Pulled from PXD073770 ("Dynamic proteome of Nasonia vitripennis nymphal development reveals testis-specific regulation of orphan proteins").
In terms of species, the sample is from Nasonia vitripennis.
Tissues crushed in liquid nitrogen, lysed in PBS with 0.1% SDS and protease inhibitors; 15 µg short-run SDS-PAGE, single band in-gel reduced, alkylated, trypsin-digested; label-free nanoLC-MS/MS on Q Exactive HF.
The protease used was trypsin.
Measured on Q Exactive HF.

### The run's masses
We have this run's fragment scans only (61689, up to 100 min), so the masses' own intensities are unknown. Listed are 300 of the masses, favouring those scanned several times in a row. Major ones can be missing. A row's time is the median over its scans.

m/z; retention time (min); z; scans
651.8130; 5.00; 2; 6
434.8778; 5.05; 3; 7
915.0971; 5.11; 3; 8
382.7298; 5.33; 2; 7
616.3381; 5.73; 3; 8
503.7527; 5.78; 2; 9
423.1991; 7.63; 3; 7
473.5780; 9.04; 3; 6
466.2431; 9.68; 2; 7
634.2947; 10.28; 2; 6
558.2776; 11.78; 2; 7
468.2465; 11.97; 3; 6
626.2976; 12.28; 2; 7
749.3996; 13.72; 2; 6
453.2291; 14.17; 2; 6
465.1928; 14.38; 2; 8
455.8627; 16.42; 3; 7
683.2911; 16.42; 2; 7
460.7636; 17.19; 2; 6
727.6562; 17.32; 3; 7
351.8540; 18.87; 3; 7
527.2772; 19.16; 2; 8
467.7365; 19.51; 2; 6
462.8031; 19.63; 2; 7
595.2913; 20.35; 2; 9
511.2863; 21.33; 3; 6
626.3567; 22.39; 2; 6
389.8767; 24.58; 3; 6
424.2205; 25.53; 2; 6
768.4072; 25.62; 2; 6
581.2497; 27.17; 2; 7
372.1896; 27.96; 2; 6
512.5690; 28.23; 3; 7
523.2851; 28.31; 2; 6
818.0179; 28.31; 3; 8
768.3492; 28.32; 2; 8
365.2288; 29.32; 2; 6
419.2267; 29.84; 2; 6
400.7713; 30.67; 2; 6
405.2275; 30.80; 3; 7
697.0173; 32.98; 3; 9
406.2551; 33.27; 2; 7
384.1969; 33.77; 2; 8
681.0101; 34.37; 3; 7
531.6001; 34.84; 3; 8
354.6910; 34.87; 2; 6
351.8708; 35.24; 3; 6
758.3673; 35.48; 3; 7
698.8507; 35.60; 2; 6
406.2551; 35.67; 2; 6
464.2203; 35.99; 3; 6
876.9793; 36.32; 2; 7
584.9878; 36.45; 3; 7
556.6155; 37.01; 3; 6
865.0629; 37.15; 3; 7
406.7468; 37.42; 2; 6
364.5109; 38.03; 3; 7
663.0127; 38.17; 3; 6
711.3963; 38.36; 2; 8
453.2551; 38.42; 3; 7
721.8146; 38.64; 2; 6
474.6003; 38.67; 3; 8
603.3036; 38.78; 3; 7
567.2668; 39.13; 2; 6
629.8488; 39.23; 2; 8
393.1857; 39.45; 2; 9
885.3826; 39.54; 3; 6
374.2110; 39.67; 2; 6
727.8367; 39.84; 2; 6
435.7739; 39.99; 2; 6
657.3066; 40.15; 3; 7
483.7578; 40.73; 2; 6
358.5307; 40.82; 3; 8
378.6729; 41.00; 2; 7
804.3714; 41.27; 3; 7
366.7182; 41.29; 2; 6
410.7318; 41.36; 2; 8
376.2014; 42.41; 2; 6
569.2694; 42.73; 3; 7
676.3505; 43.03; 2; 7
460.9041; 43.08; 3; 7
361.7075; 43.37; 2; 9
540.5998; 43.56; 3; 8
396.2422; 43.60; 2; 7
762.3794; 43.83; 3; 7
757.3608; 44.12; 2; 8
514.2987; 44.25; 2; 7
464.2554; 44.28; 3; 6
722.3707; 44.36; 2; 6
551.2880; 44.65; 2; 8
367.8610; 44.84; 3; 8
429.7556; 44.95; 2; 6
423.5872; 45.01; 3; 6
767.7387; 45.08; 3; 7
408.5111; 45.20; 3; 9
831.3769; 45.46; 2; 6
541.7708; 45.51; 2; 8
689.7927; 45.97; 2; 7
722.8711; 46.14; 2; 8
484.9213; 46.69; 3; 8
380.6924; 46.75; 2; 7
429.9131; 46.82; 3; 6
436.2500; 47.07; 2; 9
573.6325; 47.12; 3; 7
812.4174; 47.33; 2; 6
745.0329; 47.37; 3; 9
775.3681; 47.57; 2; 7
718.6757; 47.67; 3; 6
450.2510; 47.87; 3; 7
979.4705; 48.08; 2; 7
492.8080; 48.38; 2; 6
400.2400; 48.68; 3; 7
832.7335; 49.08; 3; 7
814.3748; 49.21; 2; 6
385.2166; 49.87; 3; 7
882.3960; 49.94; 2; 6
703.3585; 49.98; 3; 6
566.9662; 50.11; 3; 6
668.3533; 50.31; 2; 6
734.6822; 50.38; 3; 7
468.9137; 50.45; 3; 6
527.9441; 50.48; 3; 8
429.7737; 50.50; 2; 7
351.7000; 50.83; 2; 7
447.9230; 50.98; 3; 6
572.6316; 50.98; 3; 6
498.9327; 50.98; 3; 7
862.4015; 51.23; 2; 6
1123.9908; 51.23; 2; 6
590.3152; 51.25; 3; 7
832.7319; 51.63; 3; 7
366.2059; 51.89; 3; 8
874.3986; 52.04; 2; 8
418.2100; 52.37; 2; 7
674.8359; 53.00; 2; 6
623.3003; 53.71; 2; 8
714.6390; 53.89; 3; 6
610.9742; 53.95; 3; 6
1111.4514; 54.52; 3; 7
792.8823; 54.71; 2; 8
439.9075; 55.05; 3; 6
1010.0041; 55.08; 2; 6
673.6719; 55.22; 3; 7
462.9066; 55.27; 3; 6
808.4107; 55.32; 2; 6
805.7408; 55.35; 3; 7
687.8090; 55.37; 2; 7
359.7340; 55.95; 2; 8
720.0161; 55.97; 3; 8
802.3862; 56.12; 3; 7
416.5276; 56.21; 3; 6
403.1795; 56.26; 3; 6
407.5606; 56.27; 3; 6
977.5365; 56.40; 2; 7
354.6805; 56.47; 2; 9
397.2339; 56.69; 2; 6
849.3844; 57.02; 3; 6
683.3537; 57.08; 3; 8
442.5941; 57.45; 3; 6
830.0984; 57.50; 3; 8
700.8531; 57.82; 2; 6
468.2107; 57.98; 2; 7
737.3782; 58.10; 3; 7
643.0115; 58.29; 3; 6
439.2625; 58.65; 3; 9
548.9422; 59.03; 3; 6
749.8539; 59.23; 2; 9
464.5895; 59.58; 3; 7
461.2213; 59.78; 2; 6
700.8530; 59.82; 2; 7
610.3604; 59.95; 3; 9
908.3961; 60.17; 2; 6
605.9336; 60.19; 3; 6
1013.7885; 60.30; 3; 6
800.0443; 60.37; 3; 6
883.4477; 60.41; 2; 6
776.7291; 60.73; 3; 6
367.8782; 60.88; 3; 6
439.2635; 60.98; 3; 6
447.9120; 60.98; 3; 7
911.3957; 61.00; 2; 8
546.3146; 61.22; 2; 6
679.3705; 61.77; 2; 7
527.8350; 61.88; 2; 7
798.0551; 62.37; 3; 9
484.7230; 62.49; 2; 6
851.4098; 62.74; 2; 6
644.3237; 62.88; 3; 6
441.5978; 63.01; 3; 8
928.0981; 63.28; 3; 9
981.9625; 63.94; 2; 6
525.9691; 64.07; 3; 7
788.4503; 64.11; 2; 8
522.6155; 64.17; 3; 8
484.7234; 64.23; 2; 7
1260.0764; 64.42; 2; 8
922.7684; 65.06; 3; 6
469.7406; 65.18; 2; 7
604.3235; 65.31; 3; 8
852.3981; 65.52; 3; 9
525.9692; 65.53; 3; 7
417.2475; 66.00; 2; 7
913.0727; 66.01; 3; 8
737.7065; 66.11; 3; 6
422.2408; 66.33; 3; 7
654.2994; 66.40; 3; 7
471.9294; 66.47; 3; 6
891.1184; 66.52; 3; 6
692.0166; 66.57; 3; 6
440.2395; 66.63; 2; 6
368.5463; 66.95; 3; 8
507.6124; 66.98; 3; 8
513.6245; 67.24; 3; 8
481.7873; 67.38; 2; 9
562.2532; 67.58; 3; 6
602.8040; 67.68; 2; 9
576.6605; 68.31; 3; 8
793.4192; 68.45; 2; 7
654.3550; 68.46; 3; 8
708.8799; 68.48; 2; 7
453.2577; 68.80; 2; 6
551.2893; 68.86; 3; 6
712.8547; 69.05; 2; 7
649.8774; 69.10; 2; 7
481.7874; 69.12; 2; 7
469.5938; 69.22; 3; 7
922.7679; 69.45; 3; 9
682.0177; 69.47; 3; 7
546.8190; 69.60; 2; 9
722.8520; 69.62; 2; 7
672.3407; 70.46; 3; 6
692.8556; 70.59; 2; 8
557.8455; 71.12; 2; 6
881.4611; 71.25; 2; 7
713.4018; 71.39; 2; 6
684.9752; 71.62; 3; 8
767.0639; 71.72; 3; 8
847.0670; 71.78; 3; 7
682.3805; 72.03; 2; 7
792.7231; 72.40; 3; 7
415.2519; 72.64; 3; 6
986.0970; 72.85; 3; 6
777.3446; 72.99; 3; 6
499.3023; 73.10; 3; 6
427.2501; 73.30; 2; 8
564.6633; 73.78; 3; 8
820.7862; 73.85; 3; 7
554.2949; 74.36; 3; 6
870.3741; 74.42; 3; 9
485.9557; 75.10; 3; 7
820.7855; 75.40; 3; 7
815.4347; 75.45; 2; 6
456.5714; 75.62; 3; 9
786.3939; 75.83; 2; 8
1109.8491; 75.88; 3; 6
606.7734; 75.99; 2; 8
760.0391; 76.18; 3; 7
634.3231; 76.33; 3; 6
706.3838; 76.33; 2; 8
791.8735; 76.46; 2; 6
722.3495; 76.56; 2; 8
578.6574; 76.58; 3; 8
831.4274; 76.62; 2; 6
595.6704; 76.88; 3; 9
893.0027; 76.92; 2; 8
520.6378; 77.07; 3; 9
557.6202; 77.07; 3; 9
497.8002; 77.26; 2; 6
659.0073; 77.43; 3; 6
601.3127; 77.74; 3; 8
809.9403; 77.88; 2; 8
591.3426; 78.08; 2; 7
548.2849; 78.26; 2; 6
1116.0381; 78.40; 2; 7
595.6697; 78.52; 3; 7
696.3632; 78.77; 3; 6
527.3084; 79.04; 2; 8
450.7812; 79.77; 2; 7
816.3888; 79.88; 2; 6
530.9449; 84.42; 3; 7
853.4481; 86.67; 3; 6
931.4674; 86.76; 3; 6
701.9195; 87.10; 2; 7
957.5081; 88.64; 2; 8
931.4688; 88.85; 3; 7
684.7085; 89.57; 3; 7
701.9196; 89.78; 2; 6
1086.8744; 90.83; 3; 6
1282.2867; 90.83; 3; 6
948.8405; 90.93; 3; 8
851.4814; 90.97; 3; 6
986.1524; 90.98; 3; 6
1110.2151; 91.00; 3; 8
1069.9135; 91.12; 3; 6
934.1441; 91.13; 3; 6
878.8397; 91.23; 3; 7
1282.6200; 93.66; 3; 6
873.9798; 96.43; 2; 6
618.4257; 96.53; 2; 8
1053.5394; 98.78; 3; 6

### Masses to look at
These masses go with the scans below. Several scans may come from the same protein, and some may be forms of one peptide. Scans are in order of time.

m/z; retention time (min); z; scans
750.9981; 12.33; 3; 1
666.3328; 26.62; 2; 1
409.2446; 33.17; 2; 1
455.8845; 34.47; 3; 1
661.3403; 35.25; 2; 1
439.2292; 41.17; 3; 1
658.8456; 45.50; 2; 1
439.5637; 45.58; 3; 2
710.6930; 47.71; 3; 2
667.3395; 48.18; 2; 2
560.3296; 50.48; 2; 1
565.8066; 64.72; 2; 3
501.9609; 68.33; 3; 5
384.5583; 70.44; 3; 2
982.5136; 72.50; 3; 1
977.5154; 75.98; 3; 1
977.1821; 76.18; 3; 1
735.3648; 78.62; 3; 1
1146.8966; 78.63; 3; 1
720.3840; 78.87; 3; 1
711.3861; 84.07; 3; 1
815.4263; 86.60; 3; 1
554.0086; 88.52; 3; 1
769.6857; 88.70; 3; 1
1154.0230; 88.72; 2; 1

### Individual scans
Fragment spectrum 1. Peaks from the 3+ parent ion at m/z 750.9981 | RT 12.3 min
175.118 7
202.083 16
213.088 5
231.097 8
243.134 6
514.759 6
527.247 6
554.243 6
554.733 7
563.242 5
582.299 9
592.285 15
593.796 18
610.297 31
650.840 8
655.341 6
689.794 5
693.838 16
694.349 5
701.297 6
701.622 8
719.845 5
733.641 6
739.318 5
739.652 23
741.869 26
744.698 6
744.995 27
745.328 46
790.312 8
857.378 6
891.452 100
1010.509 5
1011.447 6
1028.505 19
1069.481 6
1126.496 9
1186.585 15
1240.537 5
Top candidate: QTEKEEEHNGPDSDKHEEL
Chance of being right: 90%
Interpreted peaks:
b2-NH3+ 213.088
y2-H2O+ 243.134
y4+ 527.247
b9-H2O++ 554.243
b9-NH3++ 554.733
b9++ 563.242
y5+ 655.341
precursor-H2O+++ 744.995
b6+ 745.328
b14-NH3++ 790.312
b8+ 1011.447
y9+ 1069.481
y10+ 1126.496
y11+ 1240.537

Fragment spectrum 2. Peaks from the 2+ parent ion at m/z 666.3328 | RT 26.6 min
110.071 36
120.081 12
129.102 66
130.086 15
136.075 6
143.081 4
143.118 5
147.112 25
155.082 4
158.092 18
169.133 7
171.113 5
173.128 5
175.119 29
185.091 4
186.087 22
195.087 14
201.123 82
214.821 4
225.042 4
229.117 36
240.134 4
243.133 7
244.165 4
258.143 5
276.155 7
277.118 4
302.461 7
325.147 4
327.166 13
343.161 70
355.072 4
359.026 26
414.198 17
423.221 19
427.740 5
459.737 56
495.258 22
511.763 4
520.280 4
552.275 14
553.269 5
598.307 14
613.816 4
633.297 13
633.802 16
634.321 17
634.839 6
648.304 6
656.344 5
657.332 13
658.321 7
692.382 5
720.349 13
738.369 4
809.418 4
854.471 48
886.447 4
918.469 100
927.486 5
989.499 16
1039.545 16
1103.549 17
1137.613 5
Top candidate: DINAPEEM[Oxidation]KIR
Chance of being right: 99%
Interpreted peaks:
y1-NH3+ 158.092
y1+ 175.119
internal NA 186.087
a2+ 201.123
b2+ 229.117
b3-H2O+ 325.147
b3+ 343.161
b4+ 414.198
y7-CH4SO++ 427.740
y7++ 459.737
y8++ 495.258
y9-CH4SO++ 520.280
y9++ 552.275
precursor-H2O++ 657.332
y5+ 692.382
y7-CH4SO+ 854.471
y7+ 918.469
y8+ 989.499
y9-CH4SO+ 1039.545
y9+ 1103.549

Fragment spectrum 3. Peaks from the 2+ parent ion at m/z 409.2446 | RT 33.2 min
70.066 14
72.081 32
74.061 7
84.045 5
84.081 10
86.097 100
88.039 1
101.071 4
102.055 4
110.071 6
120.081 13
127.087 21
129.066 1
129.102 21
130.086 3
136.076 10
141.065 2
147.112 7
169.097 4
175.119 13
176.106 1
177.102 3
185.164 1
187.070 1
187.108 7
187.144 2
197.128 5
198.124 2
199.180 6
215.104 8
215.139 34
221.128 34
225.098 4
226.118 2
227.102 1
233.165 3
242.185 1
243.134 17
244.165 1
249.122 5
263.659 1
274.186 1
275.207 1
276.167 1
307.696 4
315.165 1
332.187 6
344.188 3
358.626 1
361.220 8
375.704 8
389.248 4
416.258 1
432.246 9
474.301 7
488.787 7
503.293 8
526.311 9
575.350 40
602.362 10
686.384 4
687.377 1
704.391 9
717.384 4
Top candidate: IETLSVR
Chance of being right: 99%
Interpreted peaks:
imm V 72.081
imm T 74.061
imm E-H2O 84.045
imm L/I 86.097
imm E 102.055
internal SV-H2O 169.097
y1+ 175.119
internal SV 187.108
a2+ 215.139
b2+ 243.134
y2+ 274.186
y3+ 361.220
y4+ 474.301
y5+ 575.350
y6-H2O+ 686.384
y6+ 704.391

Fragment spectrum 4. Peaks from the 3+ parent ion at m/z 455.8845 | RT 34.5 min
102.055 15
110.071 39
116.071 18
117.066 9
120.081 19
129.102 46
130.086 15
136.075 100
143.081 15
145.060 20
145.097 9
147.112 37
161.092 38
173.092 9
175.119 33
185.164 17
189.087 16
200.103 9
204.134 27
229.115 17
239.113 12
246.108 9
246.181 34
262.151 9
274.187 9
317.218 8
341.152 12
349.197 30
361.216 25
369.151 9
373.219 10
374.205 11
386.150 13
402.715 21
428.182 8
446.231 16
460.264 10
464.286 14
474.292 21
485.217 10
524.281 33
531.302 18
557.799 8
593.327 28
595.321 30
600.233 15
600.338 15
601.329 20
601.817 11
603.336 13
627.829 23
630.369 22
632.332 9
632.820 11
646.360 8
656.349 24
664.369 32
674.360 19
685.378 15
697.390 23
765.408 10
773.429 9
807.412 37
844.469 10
Top candidate: THM[Oxidation]VDYEIDVK
Chance of being right: 99%
Interpreted peaks:
imm E 102.055
imm H 110.071
y1-H2O+ 129.102
y1-NH3+ 130.086
imm Y 136.075
y1+ 147.112
b2+ 239.113
y2+ 246.181
b3+ 386.150
y4+ 474.292
b4+ 485.217
y5+ 603.336
Likely co-fragmented peptide: SGTAEFLGK [z=2] - b2+ 145.060, y2+ 204.134, b3+ 246.108, y3+ 317.218, y4+ 464.286, y5+ 593.327, y6+ 664.369, y7+ 765.408

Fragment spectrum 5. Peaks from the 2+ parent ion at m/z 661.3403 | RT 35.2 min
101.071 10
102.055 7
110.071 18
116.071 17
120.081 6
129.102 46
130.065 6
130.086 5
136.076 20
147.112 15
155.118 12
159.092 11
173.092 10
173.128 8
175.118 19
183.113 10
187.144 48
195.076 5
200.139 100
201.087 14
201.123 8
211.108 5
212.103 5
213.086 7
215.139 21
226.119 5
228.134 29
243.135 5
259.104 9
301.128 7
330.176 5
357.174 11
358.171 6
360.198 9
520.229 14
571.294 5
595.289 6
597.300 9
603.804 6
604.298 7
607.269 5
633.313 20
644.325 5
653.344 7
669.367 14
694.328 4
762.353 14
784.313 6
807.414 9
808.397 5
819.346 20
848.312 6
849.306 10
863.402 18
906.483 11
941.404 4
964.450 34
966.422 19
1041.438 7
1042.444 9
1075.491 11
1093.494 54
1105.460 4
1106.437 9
Top candidate: AKNQDHIVWNP
Chance of being right: 60%
Other possibilities: anything else, 40%
Interpreted peaks:
imm Q 101.071
imm H 110.071
y1+ 116.071
imm W 159.092
b2-NH3+ 183.113
b2+ 200.139
y2-H2O+ 212.103
y2-NH3+ 213.086
b10-NH3++ 595.289
b10++ 603.804
b6+ 694.328
b7+ 807.414
y7-NH3+ 863.402
b8+ 906.483
Likely co-fragmented peptide: NIETTELC[Carbamidomethyl]GGAR [z=2] - y1+ 175.118, b2+ 228.134, b3+ 357.174, y4+ 360.198, y5+ 520.229, y6+ 633.313, y7+ 762.353, y9+ 964.450, y10+ 1093.494

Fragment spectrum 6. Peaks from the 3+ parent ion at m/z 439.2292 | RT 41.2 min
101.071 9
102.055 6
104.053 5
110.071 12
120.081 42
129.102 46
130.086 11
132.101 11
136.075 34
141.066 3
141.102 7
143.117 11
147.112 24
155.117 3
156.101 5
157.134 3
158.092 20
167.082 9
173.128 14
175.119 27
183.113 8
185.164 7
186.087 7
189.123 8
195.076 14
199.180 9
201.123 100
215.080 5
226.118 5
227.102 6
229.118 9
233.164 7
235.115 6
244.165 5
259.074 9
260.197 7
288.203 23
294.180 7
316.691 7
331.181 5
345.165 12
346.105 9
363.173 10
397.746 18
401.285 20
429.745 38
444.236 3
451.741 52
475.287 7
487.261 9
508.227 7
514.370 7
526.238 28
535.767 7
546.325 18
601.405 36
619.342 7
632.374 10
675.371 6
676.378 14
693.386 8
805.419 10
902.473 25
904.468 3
Against scan 2, the neutral mass is about 15.99 Da lighter. Recurring here: scan 2's b2+ and y1+. Shifted by that mass, divided by the ion's charge: scan 2's y7+ to 902.473, y7++ to 451.741, y8++ to 487.261.
Top candidate: DINAPEEMKIR
Chance of being right: 95%
Interpreted peaks:
imm E 102.055
imm M 104.053
y1-NH3+ 158.092
y1+ 175.119
a2+ 201.123
b2+ 229.118
y2+ 288.203
y7++ 451.741
y8++ 487.261
y9-NH3++ 535.767
y5+ 676.378
y6+ 805.419
y7+ 902.473

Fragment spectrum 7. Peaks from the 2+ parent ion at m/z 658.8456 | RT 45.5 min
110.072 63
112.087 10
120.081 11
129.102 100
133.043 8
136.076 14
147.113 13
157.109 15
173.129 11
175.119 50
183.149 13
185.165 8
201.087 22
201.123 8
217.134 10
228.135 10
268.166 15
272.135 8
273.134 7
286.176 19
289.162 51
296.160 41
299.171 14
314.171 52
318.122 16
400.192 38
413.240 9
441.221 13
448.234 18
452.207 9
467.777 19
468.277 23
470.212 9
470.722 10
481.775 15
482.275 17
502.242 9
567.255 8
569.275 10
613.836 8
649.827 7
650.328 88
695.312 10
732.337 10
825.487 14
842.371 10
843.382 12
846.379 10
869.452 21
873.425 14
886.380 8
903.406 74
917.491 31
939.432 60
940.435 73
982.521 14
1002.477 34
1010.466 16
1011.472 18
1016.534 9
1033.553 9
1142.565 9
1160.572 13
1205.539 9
Top candidate: RQDILNELC[Carbamidomethyl]R
Chance of being right: 90%
Interpreted peaks:
imm R-NH3 112.087
imm C(cam) 133.043
y1-H2O+ 157.109
y1+ 175.119
y2-NH3+ 318.122
b3+ 400.192
y3+ 448.234
precursor-H2O++ 649.827
precursor-NH3++ 650.328
b7+ 869.452
y7+ 917.491
b8+ 982.521
b9+ 1142.565
y9+ 1160.572
Likely co-fragmented peptide: KVLNAIEGHAPFQYDNR [z=3] - y2+ 289.162, y4+ 567.255, y5+ 695.312, b8+ 825.487, y7+ 939.432, y8+ 1010.466

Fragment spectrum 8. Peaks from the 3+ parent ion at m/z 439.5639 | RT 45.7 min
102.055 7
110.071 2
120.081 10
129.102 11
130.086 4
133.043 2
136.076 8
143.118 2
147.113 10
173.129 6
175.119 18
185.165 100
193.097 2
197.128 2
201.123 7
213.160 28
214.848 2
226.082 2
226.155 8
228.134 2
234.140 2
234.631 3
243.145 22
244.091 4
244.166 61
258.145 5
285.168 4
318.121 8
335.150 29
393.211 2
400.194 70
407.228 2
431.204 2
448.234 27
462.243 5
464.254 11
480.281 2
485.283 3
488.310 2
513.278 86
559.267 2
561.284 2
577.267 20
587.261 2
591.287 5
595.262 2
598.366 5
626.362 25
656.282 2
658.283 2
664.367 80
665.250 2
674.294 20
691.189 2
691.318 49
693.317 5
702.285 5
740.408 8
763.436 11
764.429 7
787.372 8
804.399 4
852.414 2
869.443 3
Same neutral mass as scan 7, at another charge and at about the same time. Recurring here: scan 7's b3+, b7+, y1+ and y3+.
Top candidate: RQDILNELC[Carbamidomethyl]R
Chance of being right: 99%
Interpreted peaks:
imm E 102.055
imm C(cam) 133.043
y1+ 175.119
internal LN 228.134
internal QD 244.091
b2+ 285.168
y2-NH3+ 318.121
y2+ 335.150
b3+ 400.194
y3-NH3+ 431.204
y3+ 448.234
a4+ 485.283
b4+ 513.278
y4-H2O+ 559.267
a5+ 598.366
b5+ 626.362
y5-NH3+ 674.294
y5+ 691.318
b6+ 740.408
y6-NH3+ 787.372
y6+ 804.399
b7-NH3+ 852.414
b7+ 869.443
Likely co-fragmented peptide: LVSLGYPK [z=2] - y1+ 147.113, b2+ 213.160, y2+ 244.166, y3+ 407.228, y4+ 464.254, y6+ 664.367, y7+ 763.436

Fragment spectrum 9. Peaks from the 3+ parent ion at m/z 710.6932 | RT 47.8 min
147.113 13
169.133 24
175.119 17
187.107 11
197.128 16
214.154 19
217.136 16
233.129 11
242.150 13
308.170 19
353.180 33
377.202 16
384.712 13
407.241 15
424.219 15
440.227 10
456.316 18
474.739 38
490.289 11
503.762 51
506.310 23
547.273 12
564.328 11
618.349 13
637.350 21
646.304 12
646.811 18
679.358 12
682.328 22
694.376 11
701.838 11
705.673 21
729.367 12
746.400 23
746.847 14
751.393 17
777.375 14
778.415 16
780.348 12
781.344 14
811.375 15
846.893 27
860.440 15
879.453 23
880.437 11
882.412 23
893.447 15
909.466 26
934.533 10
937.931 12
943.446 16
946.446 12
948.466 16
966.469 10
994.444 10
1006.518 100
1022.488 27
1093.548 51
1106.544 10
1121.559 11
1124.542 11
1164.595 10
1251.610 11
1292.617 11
Top candidate: LGHVVMGGQSASPYQQLTEK
Chance of being right: 99%
Interpreted peaks:
y1+ 147.113
internal QL-CO 214.154
internal QL 242.150
b3+ 308.170
y3+ 377.202
b4+ 407.241
b9++ 440.227
b10-H2O++ 474.739
y4+ 490.289
y8++ 503.762
b5+ 506.310
y9++ 547.273
y5+ 618.349
b6+ 637.350
b7+ 694.376
y6-NH3+ 729.367
y6+ 746.400
b8+ 751.393
b9+ 879.453
y7+ 909.466
b10-H2O+ 948.466
b10+ 966.469
y8+ 1006.518
y9+ 1093.548
b12-H2O+ 1106.544
b12+ 1124.542
y10+ 1164.595
y11+ 1251.610

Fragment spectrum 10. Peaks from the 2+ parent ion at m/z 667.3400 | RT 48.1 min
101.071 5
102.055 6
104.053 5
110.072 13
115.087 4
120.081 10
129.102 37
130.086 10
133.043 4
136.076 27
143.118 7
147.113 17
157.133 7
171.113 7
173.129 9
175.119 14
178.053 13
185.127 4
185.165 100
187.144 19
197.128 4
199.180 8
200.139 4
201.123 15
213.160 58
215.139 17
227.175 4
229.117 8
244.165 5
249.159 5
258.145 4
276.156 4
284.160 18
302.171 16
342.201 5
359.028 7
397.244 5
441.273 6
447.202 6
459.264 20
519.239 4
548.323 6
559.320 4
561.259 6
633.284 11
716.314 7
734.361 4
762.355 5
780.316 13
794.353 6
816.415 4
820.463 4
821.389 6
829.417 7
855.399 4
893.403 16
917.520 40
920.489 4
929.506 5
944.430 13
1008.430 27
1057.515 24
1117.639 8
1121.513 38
Top candidate: VILDLM[Oxidation]NNEEK
Chance of being right: 99%
Interpreted peaks:
imm E 102.055
imm M 104.053
y1-H2O+ 129.102
y1-NH3+ 130.086
y1+ 147.113
a2+ 185.165
internal IL-CO 199.180
internal LD-CO 201.123
b2+ 213.160
internal IL 227.175
internal LD 229.117
y2-H2O+ 258.145
y2+ 276.156
internal ILD 342.201
b4+ 441.273
y7++ 447.202
y4+ 519.239
y9++ 561.259
y5+ 633.284
y6+ 780.316
y7+ 893.403
y8-CH4SO+ 944.430
y8+ 1008.430
y9-CH4SO+ 1057.515
y9+ 1121.513

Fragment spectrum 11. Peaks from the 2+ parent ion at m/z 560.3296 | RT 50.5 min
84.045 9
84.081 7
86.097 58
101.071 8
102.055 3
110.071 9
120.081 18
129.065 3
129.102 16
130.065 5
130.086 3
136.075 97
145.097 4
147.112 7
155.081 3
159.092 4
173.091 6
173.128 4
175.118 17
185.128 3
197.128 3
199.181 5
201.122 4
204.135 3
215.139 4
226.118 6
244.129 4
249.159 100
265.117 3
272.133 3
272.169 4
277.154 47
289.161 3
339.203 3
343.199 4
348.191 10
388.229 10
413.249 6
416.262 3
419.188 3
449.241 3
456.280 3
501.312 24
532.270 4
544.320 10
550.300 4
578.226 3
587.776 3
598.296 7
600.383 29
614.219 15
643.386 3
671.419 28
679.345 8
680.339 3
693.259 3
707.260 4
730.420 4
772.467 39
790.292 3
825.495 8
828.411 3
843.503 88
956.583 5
Top candidate: YLATAVIVNR
Chance of being right: 99%
Interpreted peaks:
imm L/I 86.097
imm Y 136.075
internal AT-CO 145.097
internal AT-H2O 155.081
internal AT 173.091
y1+ 175.118
internal LA 185.128
internal ATA-H2O 226.118
internal ATA 244.129
a2+ 249.159
y2-NH3+ 272.133
b2+ 277.154
y2+ 289.161
internal ATAV 343.199
b3+ 348.191
y3+ 388.229
y8-H2O++ 413.249
b4+ 449.241
y4+ 501.312
y5+ 600.383
y6+ 671.419
y7+ 772.467
y8-H2O+ 825.495
y8+ 843.503
y9+ 956.583

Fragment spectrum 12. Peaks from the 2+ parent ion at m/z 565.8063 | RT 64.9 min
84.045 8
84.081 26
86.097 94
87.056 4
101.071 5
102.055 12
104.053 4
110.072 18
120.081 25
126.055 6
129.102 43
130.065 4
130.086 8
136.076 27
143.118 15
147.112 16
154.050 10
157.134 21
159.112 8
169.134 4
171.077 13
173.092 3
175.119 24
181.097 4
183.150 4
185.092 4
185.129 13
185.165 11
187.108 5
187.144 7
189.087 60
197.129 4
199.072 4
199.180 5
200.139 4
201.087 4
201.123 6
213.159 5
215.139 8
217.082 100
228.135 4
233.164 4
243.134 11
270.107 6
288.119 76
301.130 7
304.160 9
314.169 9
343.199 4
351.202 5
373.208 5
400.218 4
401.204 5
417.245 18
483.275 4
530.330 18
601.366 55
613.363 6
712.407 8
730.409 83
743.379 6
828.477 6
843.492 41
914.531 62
Top candidate: SEALEALIER
Chance of being right: 99%
Interpreted peaks:
imm E-H2O 84.045
imm L/I 86.097
imm E 102.055
internal AL-CO 157.134
internal EA-CO 173.092
y1+ 175.119
internal AL 185.129
a2+ 189.087
b2-H2O+ 199.072
internal EA 201.087
internal LE-CO 215.139
b2+ 217.082
internal LE 243.134
b3-H2O+ 270.107
b3+ 288.119
y2+ 304.160
internal EAL 314.169
a4+ 373.208
y3-NH3+ 400.218
b4+ 401.204
y3+ 417.245
y4+ 530.330
y5+ 601.366
y6+ 730.409
y7+ 843.492
y8+ 914.531

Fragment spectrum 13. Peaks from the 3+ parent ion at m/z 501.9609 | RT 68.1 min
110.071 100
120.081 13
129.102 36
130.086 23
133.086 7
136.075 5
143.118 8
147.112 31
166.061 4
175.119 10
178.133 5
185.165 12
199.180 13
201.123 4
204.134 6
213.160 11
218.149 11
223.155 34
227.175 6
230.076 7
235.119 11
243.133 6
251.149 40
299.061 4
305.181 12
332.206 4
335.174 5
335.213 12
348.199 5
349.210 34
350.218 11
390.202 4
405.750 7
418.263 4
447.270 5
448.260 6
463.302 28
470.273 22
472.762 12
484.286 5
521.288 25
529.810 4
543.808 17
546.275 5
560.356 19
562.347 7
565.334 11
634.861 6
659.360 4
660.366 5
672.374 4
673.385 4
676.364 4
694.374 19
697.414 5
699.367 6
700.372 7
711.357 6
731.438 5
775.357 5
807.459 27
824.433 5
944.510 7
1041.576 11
Top candidate: HLVLPHLEFLSAK
Chance of being right: 99%
Interpreted peaks:
imm H 110.071
imm F 120.081
y1-H2O+ 129.102
y1-NH3+ 130.086
y1+ 147.112
internal LV-CO 185.165
y2-NH3+ 201.123
internal LV 213.160
y2+ 218.149
a2+ 223.155
internal PH 235.119
internal LE 243.133
b2+ 251.149
y3+ 305.181
b3-H2O+ 332.206
internal LPH 348.199
b6++ 349.210
b3+ 350.218
internal LEF 390.202
b7++ 405.750
y4+ 418.263
internal VLPH 447.270
b4+ 463.302
b8++ 470.273
y8++ 472.762
y9++ 521.288
b9++ 543.808
b5+ 560.356
y5+ 565.334
b11-H2O++ 634.861
y6-H2O+ 676.364
y6+ 694.374
b6+ 697.414
y7+ 807.459
y8+ 944.510
y9+ 1041.576

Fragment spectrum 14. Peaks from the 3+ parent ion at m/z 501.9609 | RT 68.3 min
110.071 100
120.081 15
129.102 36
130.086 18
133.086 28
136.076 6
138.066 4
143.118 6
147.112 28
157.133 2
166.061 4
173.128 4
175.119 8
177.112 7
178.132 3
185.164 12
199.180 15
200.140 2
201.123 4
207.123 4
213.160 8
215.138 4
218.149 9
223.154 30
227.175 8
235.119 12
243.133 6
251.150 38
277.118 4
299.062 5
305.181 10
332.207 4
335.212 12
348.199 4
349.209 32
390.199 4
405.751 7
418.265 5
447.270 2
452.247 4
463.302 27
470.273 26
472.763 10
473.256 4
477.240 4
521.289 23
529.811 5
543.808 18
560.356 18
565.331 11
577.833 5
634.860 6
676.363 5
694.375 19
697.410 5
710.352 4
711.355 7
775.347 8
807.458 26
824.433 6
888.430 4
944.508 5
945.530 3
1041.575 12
The same precursor as scan 13 and at about the same time. Shared peaks include that scan's y4+, y5+, y6+, y7+, y8+, y8++, y9+ and y9++.
Top candidate: HLVLPHLEFLSAK
Chance of being right: 99%
Interpreted peaks:
imm H 110.071
imm F 120.081
y1-H2O+ 129.102
y1-NH3+ 130.086
y1+ 147.112
internal LV-CO 185.164
y2-H2O+ 200.140
y2-NH3+ 201.123
internal PH-CO 207.123
internal LV 213.160
internal LE-CO 215.138
y2+ 218.149
a2+ 223.154
internal PH 235.119
internal LE 243.133
b2+ 251.150
internal EF 277.118
y3+ 305.181
b3-H2O+ 332.207
b6++ 349.209
internal LEF 390.199
b7++ 405.751
y4+ 418.265
internal VLPH 447.270
b4+ 463.302
b8++ 470.273
y8++ 472.763
y9++ 521.289
b9++ 543.808
b5+ 560.356
y5+ 565.331
y10++ 577.833
b11-H2O++ 634.860
y6-H2O+ 676.363
y6+ 694.375
b6+ 697.410
y7+ 807.458
y8+ 944.508
y9+ 1041.575

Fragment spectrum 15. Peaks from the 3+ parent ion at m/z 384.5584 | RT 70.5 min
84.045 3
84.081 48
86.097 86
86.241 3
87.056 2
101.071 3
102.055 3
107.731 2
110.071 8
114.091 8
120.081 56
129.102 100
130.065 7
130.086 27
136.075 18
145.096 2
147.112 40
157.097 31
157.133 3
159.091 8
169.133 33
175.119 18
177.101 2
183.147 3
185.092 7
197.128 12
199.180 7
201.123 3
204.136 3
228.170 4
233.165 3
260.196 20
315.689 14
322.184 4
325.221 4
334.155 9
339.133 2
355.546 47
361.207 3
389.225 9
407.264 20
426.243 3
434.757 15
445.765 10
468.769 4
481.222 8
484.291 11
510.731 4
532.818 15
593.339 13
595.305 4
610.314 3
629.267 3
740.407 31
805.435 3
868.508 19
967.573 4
Top candidate: SPVKFWFLK
Chance of being right: 99%
Interpreted peaks:
imm K-NH3 84.081
imm L/I 86.097
imm F 120.081
y1-H2O+ 129.102
y1-NH3+ 130.086
y1+ 147.112
a2+ 157.097
imm W 159.091
internal PV-CO 169.133
b2+ 185.092
internal PV 197.128
y3++ 204.136
internal VK 228.170
y2+ 260.196
internal PVK 325.221
internal FW 334.155
y8+++ 355.546
y3+ 407.264
y6-NH3++ 426.243
y6++ 434.757
internal FWF 481.222
y7++ 484.291
y8++ 532.818
y4+ 593.339
y5+ 740.407
internal PVKFWF 805.435
y6+ 868.508
y7+ 967.573

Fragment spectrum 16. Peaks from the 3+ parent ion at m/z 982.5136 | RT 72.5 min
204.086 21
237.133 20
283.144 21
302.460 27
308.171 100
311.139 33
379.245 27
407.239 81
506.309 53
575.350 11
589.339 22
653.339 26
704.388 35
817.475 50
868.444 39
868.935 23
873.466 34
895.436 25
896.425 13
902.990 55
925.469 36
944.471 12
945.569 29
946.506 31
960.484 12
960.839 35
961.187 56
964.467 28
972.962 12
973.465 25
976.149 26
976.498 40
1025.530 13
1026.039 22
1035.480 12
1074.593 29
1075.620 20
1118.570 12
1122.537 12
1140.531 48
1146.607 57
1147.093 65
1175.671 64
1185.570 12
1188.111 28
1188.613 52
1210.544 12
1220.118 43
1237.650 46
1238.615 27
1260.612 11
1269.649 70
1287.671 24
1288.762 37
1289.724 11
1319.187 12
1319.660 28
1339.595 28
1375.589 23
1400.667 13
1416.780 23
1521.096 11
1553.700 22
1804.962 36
Top candidate: LGHVVM[Oxidation]GGQSASPYQQLTEKIETLSVR picked at isotope +1
Chance of being right: 99%
Interpreted peaks:
internal HV 237.133
b3+ 308.171
a4+ 379.245
b4+ 407.239
b5+ 506.309
y5+ 575.350
b6+ 653.339
y6+ 704.388
y7+ 817.475
b9+ 895.436
y15++ 902.990
y25+++ 925.469
y8+ 945.569
y16++ 946.506
precursor-CH4SO+++ 960.839
b10-H2O+ 964.467
precursor-NH3+++ 976.498
y18++ 1025.530
y18++ 13C 1026.039
b12-H2O+ 1122.537
b12+ 1140.531
y21++ 1146.607
y10+ 1175.671
b22++ 1185.570
y22-CH4SO++ 1188.111
y22-CH4SO++ 13C 1188.613
y22++ 1220.118
y23-CH4SO++ 1237.650
y23++ 1269.649
y11+ 1288.762
y24++ 1319.187
b14+ 1400.667
y12+ 1416.780
y15+ 1804.962

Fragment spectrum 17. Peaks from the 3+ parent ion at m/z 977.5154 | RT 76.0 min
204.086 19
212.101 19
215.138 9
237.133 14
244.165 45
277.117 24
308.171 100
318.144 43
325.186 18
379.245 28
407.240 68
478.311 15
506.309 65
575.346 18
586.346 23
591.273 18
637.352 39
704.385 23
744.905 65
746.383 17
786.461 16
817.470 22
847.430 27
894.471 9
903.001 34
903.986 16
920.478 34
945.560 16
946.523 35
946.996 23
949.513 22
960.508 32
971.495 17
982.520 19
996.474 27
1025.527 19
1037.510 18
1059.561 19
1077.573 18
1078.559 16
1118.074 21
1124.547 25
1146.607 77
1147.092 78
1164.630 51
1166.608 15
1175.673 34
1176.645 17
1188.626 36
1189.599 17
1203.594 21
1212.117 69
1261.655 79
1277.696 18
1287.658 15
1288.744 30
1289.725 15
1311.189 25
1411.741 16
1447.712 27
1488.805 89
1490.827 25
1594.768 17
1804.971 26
Top candidate: LGHVVMGGQSASPYQQLTEKIETLSVR picked at isotope +2
Chance of being right: 99%
Interpreted peaks:
internal LT 215.138
internal HV 237.133
b3+ 308.171
a4+ 379.245
b4+ 407.240
a5+ 478.311
b5+ 506.309
y5+ 575.346
b6+ 637.352
y6+ 704.385
y7+ 817.470
y15-NH3++ 894.471
y15++ 903.001
y8+ 945.560
y16++ 946.523
y18++ 1025.527
b11+ 1037.510
y20++ 1118.074
b12+ 1124.547
y21++ 1146.607
y10+ 1175.673
b13-H2O+ 1203.594
y22++ 1212.117
y23++ 1261.655
y11+ 1288.744
y24++ 1311.189
y15+ 1804.971

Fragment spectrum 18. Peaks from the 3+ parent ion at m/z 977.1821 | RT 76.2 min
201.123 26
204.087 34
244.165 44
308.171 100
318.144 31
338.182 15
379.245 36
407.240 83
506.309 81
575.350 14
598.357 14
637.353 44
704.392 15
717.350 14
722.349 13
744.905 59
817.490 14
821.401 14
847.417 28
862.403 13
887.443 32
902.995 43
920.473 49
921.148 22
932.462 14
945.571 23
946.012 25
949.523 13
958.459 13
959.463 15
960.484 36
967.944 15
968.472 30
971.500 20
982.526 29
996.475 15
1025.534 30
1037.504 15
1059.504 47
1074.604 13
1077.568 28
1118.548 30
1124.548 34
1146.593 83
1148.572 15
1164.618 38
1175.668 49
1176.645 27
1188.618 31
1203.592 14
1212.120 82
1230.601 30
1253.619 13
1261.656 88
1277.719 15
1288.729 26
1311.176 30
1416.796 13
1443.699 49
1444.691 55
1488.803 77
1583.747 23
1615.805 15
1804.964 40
Top candidate: LGHVVMGGQSASPYQQLTEKIETLSVR picked at isotope +1
Chance of being right: 99%
Interpreted peaks:
internal LS 201.123
b3+ 308.171
a4+ 379.245
b4+ 407.240
b5+ 506.309
y5+ 575.350
b6+ 637.353
y6+ 704.392
y7+ 817.490
y15++ 902.995
y8+ 945.571
y18++ 1025.534
b11+ 1037.504
y9+ 1074.604
b12+ 1124.548
y21++ 1146.593
y10+ 1175.668
b13-H2O+ 1203.592
y22++ 1212.120
y23++ 1261.656
y11+ 1288.729
y24++ 1311.176
y12+ 1416.796
y15+ 1804.964

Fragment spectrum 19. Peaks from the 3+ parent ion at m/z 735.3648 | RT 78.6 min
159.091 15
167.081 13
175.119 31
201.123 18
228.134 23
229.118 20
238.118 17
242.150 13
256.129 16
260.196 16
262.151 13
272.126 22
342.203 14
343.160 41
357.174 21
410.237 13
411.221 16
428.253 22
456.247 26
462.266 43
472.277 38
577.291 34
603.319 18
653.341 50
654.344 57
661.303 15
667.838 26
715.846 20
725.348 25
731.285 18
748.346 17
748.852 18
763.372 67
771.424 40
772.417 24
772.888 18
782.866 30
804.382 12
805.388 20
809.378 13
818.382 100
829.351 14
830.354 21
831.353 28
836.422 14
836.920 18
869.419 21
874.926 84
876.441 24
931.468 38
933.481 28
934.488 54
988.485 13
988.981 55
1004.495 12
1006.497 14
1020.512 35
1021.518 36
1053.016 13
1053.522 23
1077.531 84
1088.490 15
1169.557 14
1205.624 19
Top candidate: AGVDLLADDEKGSGIWDSISR
Chance of being right: 99%
Interpreted peaks:
imm W 159.091
y1+ 175.119
internal SI 201.123
b3+ 228.134
internal DL 229.118
y2+ 262.151
internal GVD 272.126
internal DLL 342.203
b4+ 343.160
a5+ 428.253
b5+ 456.247
y4+ 462.266
y5+ 577.291
y11++ 603.319
y12++ 667.838
y13++ 725.348
y6+ 763.372
y14++ 782.866
b16-H2O++ 805.388
y15-H2O++ 809.378
y15++ 818.382
y16++ 874.926
y17++ 931.468
y8+ 933.481
y18++ 988.981
y9+ 1020.512
y9+ 13C 1021.518
y10+ 1077.531
y11+ 1205.624
Likely co-fragmented peptide: KVPTMFASGSYVYGELPDLK [z=3] - y2+ 260.196, y4+ 472.277, y7+ 771.424, y8+ 934.488, b10+ 1006.497

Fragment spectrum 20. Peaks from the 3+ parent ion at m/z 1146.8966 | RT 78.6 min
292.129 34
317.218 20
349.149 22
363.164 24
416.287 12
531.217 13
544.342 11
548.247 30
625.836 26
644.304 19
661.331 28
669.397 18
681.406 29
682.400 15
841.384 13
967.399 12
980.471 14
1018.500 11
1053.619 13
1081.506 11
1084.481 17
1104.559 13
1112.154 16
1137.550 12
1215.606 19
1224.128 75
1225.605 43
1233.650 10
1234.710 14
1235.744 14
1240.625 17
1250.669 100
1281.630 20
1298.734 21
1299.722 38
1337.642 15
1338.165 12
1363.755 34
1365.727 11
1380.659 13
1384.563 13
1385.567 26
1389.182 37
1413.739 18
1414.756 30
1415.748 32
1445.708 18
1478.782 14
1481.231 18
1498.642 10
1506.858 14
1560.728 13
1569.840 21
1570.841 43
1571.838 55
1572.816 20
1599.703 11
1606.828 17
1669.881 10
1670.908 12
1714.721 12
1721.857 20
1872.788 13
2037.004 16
Top candidate: GQYQALSQDPNSLSNLDQDLPNNMIHQVAVK picked at isotope +1
Chance of being right: 99%
Interpreted peaks:
internal QY 292.129
y3+ 317.218
b3+ 349.149
internal YQA 363.164
y4+ 416.287
b5-NH3+ 531.217
y5+ 544.342
b5+ 548.247
y11++ 625.836
b6-NH3+ 644.304
b6+ 661.331
y6+ 681.406
y18++ 1018.500
y22-NH3++ 1215.606
y22++ 1224.128
y11-NH3+ 1233.650
y11+ 1250.669
y23++ 1281.630
y12+ 1363.755
y25-NH3++ 1380.659
y25++ 1389.182
y26++ 1445.708
y13+ 1478.782
y27++ 1481.231
y14+ 1606.828
y15+ 1721.857

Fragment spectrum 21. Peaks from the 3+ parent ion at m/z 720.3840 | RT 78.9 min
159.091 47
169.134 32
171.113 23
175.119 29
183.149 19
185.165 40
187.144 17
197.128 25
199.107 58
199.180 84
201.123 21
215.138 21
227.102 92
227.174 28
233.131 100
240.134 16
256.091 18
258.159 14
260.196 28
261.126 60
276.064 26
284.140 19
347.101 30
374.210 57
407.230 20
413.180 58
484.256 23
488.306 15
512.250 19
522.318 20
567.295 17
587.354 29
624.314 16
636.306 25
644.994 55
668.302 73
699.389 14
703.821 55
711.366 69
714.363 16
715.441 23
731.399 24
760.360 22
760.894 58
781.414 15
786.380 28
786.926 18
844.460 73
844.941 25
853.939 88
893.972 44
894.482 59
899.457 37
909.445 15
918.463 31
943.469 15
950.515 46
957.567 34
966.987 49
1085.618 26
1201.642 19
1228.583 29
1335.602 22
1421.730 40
Top candidate: ILPEWVGYDEEIKALQQK
Chance of being right: 99%
Interpreted peaks:
imm W 159.091
a2+ 199.180
b2+ 227.174
internal PEW 413.180
internal PEWV 512.250
y5+ 587.354
y16+++ 644.994
y12++ 711.366
y6+ 715.441
y13++ 760.894
y14-H2O++ 844.941
y14++ 853.939
y15-H2O++ 909.445
y15++ 918.463
y8+ 957.567
y16++ 966.987
y10+ 1201.642
y12+ 1421.730

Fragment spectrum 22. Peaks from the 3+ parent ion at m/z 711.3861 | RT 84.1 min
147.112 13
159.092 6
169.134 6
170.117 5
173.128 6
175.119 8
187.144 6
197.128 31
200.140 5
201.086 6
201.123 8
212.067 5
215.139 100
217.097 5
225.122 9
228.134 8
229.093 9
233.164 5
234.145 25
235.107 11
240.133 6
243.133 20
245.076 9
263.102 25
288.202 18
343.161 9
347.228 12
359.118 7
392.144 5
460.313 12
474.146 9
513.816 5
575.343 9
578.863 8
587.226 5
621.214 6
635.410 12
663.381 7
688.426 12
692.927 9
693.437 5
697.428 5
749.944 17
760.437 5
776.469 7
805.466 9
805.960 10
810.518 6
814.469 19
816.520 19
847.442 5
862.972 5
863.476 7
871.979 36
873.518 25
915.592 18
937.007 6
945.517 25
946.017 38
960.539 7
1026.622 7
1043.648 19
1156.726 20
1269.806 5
Top candidate: EIFDENDLLQVKLDILSK
Chance of being right: 99%
Interpreted peaks:
y1+ 147.112
internal LS-CO 173.128
internal QV-CO 200.140
internal LS 201.123
a2+ 215.139
b2-H2O+ 225.122
internal QV 228.134
y2+ 234.145
internal FD-CO 235.107
b2+ 243.133
internal DE 245.076
internal FD 263.102
internal NDL 343.161
y3+ 347.228
internal DEN 359.118
internal FDE 392.144
y4+ 460.313
internal DEND 474.146
y9-NH3++ 513.816
y5+ 575.343
y10++ 578.863
y11++ 635.410
y6+ 688.426
y12++ 692.927
y13++ 749.944
y14-H2O++ 805.466
y14-NH3++ 805.960
y14++ 814.469
y7+ 816.520
y15-H2O++ 862.972
y15-NH3++ 863.476
y15++ 871.979
y8+ 915.592
y16-NH3++ 937.007
y16++ 945.517
y16++ 13C 946.017
y9-NH3+ 1026.622
y9+ 1043.648
y10+ 1156.726
y11+ 1269.806

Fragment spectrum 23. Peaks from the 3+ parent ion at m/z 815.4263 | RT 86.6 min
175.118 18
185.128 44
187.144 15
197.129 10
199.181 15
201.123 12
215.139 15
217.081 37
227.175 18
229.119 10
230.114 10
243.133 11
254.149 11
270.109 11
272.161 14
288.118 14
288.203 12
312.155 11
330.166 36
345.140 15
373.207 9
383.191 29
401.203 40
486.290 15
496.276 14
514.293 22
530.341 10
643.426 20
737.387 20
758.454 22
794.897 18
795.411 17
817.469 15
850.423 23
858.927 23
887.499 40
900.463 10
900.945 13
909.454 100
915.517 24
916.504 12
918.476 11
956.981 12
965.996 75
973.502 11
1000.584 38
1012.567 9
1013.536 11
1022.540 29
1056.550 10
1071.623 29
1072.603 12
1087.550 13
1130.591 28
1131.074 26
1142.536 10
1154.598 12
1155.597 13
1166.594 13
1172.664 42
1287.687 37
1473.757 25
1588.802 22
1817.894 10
Top candidate: LASEILTQDWDTALEDINKLR
Chance of being right: 99%
Interpreted peaks:
y1+ 175.118
b2+ 185.128
internal LT-CO 187.144
internal LT-H2O 197.129
internal IL-CO 199.181
internal DI-CO 201.123
internal LT 215.139
internal SE 217.081
internal IL 227.175
internal DI 229.119
internal TQ 230.114
internal EI 243.133
b3-H2O+ 254.149
internal ASE-H2O 270.109
b3+ 272.161
internal ASE 288.118
y2+ 288.203
internal SEI-H2O 312.155
internal SEI 330.166
internal TQD 345.140
a4+ 373.207
b4-H2O+ 383.191
b4+ 401.203
a5+ 486.290
b5-H2O+ 496.276
b5+ 514.293
y4+ 530.341
y5+ 643.426
y12++ 737.387
y6+ 758.454
y13++ 794.897
y14-NH3++ 850.423
y14++ 858.927
y7+ 887.499
y15-H2O++ 900.463
y15-NH3++ 900.945
y15++ 909.454
y16-H2O++ 956.981
y16++ 965.996
y8+ 1000.584
y17-H2O++ 1013.536
y17++ 1022.540
y9+ 1071.623
y19++ 1130.591
y10+ 1172.664
y11+ 1287.687
y12+ 1473.757
y13+ 1588.802
y15+ 1817.894

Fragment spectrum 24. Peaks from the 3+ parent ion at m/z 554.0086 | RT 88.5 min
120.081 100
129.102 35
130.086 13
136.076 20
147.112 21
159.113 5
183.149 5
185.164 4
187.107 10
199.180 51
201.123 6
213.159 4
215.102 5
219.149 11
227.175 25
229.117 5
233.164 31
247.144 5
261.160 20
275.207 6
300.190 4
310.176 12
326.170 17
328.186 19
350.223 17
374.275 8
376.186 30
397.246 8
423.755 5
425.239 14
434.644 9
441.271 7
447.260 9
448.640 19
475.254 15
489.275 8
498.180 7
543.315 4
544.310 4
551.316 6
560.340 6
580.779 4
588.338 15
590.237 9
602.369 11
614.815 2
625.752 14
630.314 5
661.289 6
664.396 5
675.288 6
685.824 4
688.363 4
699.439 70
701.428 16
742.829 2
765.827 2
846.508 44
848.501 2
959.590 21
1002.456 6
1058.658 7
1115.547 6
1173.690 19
Top candidate: ILFLDVLFPLDVKK
Chance of being right: 99%
Interpreted peaks:
imm F 120.081
y1-H2O+ 129.102
y1-NH3+ 130.086
y1+ 147.112
internal VL-CO 185.164
internal DV-CO 187.107
a2+ 199.180
internal LD-CO 201.123
internal VL 213.159
internal DV 215.102
b2+ 227.175
internal LD 229.117
internal LF-CO 233.164
internal LF 261.160
y2+ 275.207
internal PLD 326.170
internal LDV 328.186
y6++ 350.223
y3+ 374.275
internal FLD 376.186
y7++ 423.755
internal PLDV 425.239
internal LDVL 441.271
internal FLDV 475.254
y6+ 699.439
b6+ 701.428
y7+ 846.508
y8+ 959.590
y9+ 1058.658
y10+ 1173.690

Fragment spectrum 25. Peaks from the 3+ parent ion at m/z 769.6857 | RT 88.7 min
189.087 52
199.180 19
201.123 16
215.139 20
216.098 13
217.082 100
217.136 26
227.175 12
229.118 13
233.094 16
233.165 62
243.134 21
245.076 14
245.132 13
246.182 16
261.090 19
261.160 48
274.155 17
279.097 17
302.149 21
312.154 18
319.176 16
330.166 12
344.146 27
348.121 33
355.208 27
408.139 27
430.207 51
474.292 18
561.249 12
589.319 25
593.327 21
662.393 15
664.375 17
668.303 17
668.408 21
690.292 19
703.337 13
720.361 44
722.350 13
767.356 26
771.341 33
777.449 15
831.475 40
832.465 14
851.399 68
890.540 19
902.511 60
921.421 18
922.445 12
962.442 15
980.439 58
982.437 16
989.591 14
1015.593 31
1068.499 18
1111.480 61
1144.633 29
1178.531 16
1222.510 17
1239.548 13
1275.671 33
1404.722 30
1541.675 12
Top candidate: FLYDEVPGFQMEMMDDLVK
Chance of being right: 99%
Interpreted peaks:
a2+ 233.165
y2+ 246.182
b2+ 261.160
internal PGF 302.149
internal DEV 344.146
internal YDE 408.139
internal PGFQ 430.207
y4+ 474.292
internal PGFQM 561.249
y5+ 589.319
b5+ 668.303
internal PGFQME 690.292
y6-NH3+ 703.337
y6+ 720.361
b6+ 767.356
y7+ 851.399
b8+ 921.421
y8-H2O+ 962.442
y8+ 980.439
b9+ 1068.499
y9+ 1111.480
b10-H2O+ 1178.531
y10-NH3+ 1222.510
y10+ 1239.548

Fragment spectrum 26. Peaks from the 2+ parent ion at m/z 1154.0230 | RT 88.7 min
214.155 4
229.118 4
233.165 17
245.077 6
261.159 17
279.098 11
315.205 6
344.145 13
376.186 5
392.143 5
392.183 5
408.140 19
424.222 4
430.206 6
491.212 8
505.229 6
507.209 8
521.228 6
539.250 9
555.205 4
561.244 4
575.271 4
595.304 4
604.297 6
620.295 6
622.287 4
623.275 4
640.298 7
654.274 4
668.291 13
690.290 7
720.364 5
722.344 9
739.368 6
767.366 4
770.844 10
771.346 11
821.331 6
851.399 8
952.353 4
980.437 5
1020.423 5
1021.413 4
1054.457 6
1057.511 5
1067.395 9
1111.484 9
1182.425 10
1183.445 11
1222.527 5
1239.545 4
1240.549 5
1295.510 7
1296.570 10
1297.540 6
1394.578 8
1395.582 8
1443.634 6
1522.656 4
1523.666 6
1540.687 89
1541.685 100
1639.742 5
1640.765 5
The same neutral mass as scan 25, at another charge and at about the same time. Shared peaks include scan 25's b2+, b5+, b6+, y6+, y7+, y8+, y9+ and y10+.
Top candidate: FLYDEVPGFQMEMMDDLVK
Chance of being right: 99%
Interpreted peaks:
a2+ 233.165
b2+ 261.159
internal DEV 344.145
internal LYD 392.183
internal YDE 408.140
b3+ 424.222
internal PGFQ 430.206
internal YDEV 507.209
internal LYDE 521.228
b4+ 539.250
a5+ 640.298
b5+ 668.291
internal PGFQME 690.290
y6+ 720.364
a6+ 739.368
b6+ 767.366
y13++ 770.844
y13++ 13C 771.346
y7+ 851.399
y8+ 980.437
y9+ 1111.484
y10-NH3+ 1222.527
y10+ 1239.545
y10+ 13C 1240.549
y12+ 1443.634
y13-H2O+ 1522.656
y13-NH3+ 1523.666
y13+ 1540.687
y13+ 13C 1541.685
y14+ 1639.742

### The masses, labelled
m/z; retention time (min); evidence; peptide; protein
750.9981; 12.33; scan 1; QTEKEEEHNGPDSDKHEEL; UDP-glucose:glycoprotein glucosyltransferase (A0A7M7G925)
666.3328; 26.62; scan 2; DINAPEEM[Oxidation]KIR; Eukaryotic translation initiation factor 3 subunit E (A0A7M7G5Q9)
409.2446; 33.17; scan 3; IETLSVR; Eukaryotic translation initiation factor 3 subunit E (A0A7M7G5Q9)
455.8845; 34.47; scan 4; THM[Oxidation]VDYEIDVK; Eukaryotic translation initiation factor 3 subunit E (A0A7M7G5Q9)
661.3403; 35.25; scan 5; AKNQDHIVWNP (uncertain); Eukaryotic translation initiation factor 3 subunit E (A0A7M7G5Q9), if the peptide is right
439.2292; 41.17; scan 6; DINAPEEMKIR; Eukaryotic translation initiation factor 3 subunit E (A0A7M7G5Q9)
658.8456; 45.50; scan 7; RQDILNELC[Carbamidomethyl]R; Eukaryotic translation initiation factor 3 subunit E (A0A7M7G5Q9)
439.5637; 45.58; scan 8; RQDILNELC[Carbamidomethyl]R; Eukaryotic translation initiation factor 3 subunit E (A0A7M7G5Q9)
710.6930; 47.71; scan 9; LGHVVMGGQSASPYQQLTEK; Eukaryotic translation initiation factor 3 subunit E (A0A7M7G5Q9)
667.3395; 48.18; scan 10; VILDLM[Oxidation]NNEEK; Eukaryotic translation initiation factor 3 subunit E (A0A7M7G5Q9)
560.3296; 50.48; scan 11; YLATAVIVNR; Eukaryotic translation initiation factor 3 subunit E (A0A7M7G5Q9)
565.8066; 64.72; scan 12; SEALEALIER; Eukaryotic translation initiation factor 3 subunit E (A0A7M7G5Q9)
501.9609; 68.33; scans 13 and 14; HLVLPHLEFLSAK; Eukaryotic translation initiation factor 3 subunit E (A0A7M7G5Q9)
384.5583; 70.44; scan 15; SPVKFWFLK; UDP-glucose:glycoprotein glucosyltransferase (A0A7M7G925)
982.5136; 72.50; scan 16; LGHVVM[Oxidation]GGQSASPYQQLTEKIETLSVR picked at isotope +1; Eukaryotic translation initiation factor 3 subunit E (A0A7M7G5Q9)
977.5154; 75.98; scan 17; LGHVVMGGQSASPYQQLTEKIETLSVR picked at isotope +2; Eukaryotic translation initiation factor 3 subunit E (A0A7M7G5Q9)
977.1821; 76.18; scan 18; LGHVVMGGQSASPYQQLTEKIETLSVR picked at isotope +1; Eukaryotic translation initiation factor 3 subunit E (A0A7M7G5Q9)
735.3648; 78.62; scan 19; AGVDLLADDEKGSGIWDSISR; UDP-glucose:glycoprotein glucosyltransferase (A0A7M7G925)
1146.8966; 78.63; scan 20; GQYQALSQDPNSLSNLDQDLPNNMIHQVAVK picked at isotope +1; UDP-glucose:glycoprotein glucosyltransferase (A0A7M7G925)
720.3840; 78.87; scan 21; ILPEWVGYDEEIKALQQK; UDP-glucose:glycoprotein glucosyltransferase (A0A7M7G925)
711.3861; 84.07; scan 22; EIFDENDLLQVKLDILSK; Eukaryotic translation initiation factor 3 subunit E (A0A7M7G5Q9)
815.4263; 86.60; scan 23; LASEILTQDWDTALEDINKLR; Eukaryotic translation initiation factor 3 subunit E (A0A7M7G5Q9)
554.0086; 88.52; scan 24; ILFLDVLFPLDVKK; UDP-glucose:glycoprotein glucosyltransferase (A0A7M7G925)
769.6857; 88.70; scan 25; FLYDEVPGFQMEMMDDLVK; Eukaryotic translation initiation factor 3 subunit E (A0A7M7G5Q9)
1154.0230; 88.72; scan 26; FLYDEVPGFQMEMMDDLVK; Eukaryotic translation initiation factor 3 subunit E (A0A7M7G5Q9)

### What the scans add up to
- Scans 1, 15, 19, 20, 21 and 24: 6 peptides of UDP-glucose:glycoprotein glucosyltransferase (A0A7M7G925). These scans cover residues 1184-1204, 1247-1255, 1303-1316, 1399-1429, 1472-1489 and 1496-1514 of its 1514 residues.
- Scans 2, 3, 4, 6, 7, 8, 9, 10, 11, 12, 13, 14, 16, 17, 18, 22, 23, 25 and 26: 13 peptides of Eukaryotic translation initiation factor 3 subunit E (A0A7M7G5Q9). These scans cover residues 17-58, 64-84, 91-101, 117-135, 175-195, 259-268 and 388-424 of its 438 residues. Scan 5 may belong here too.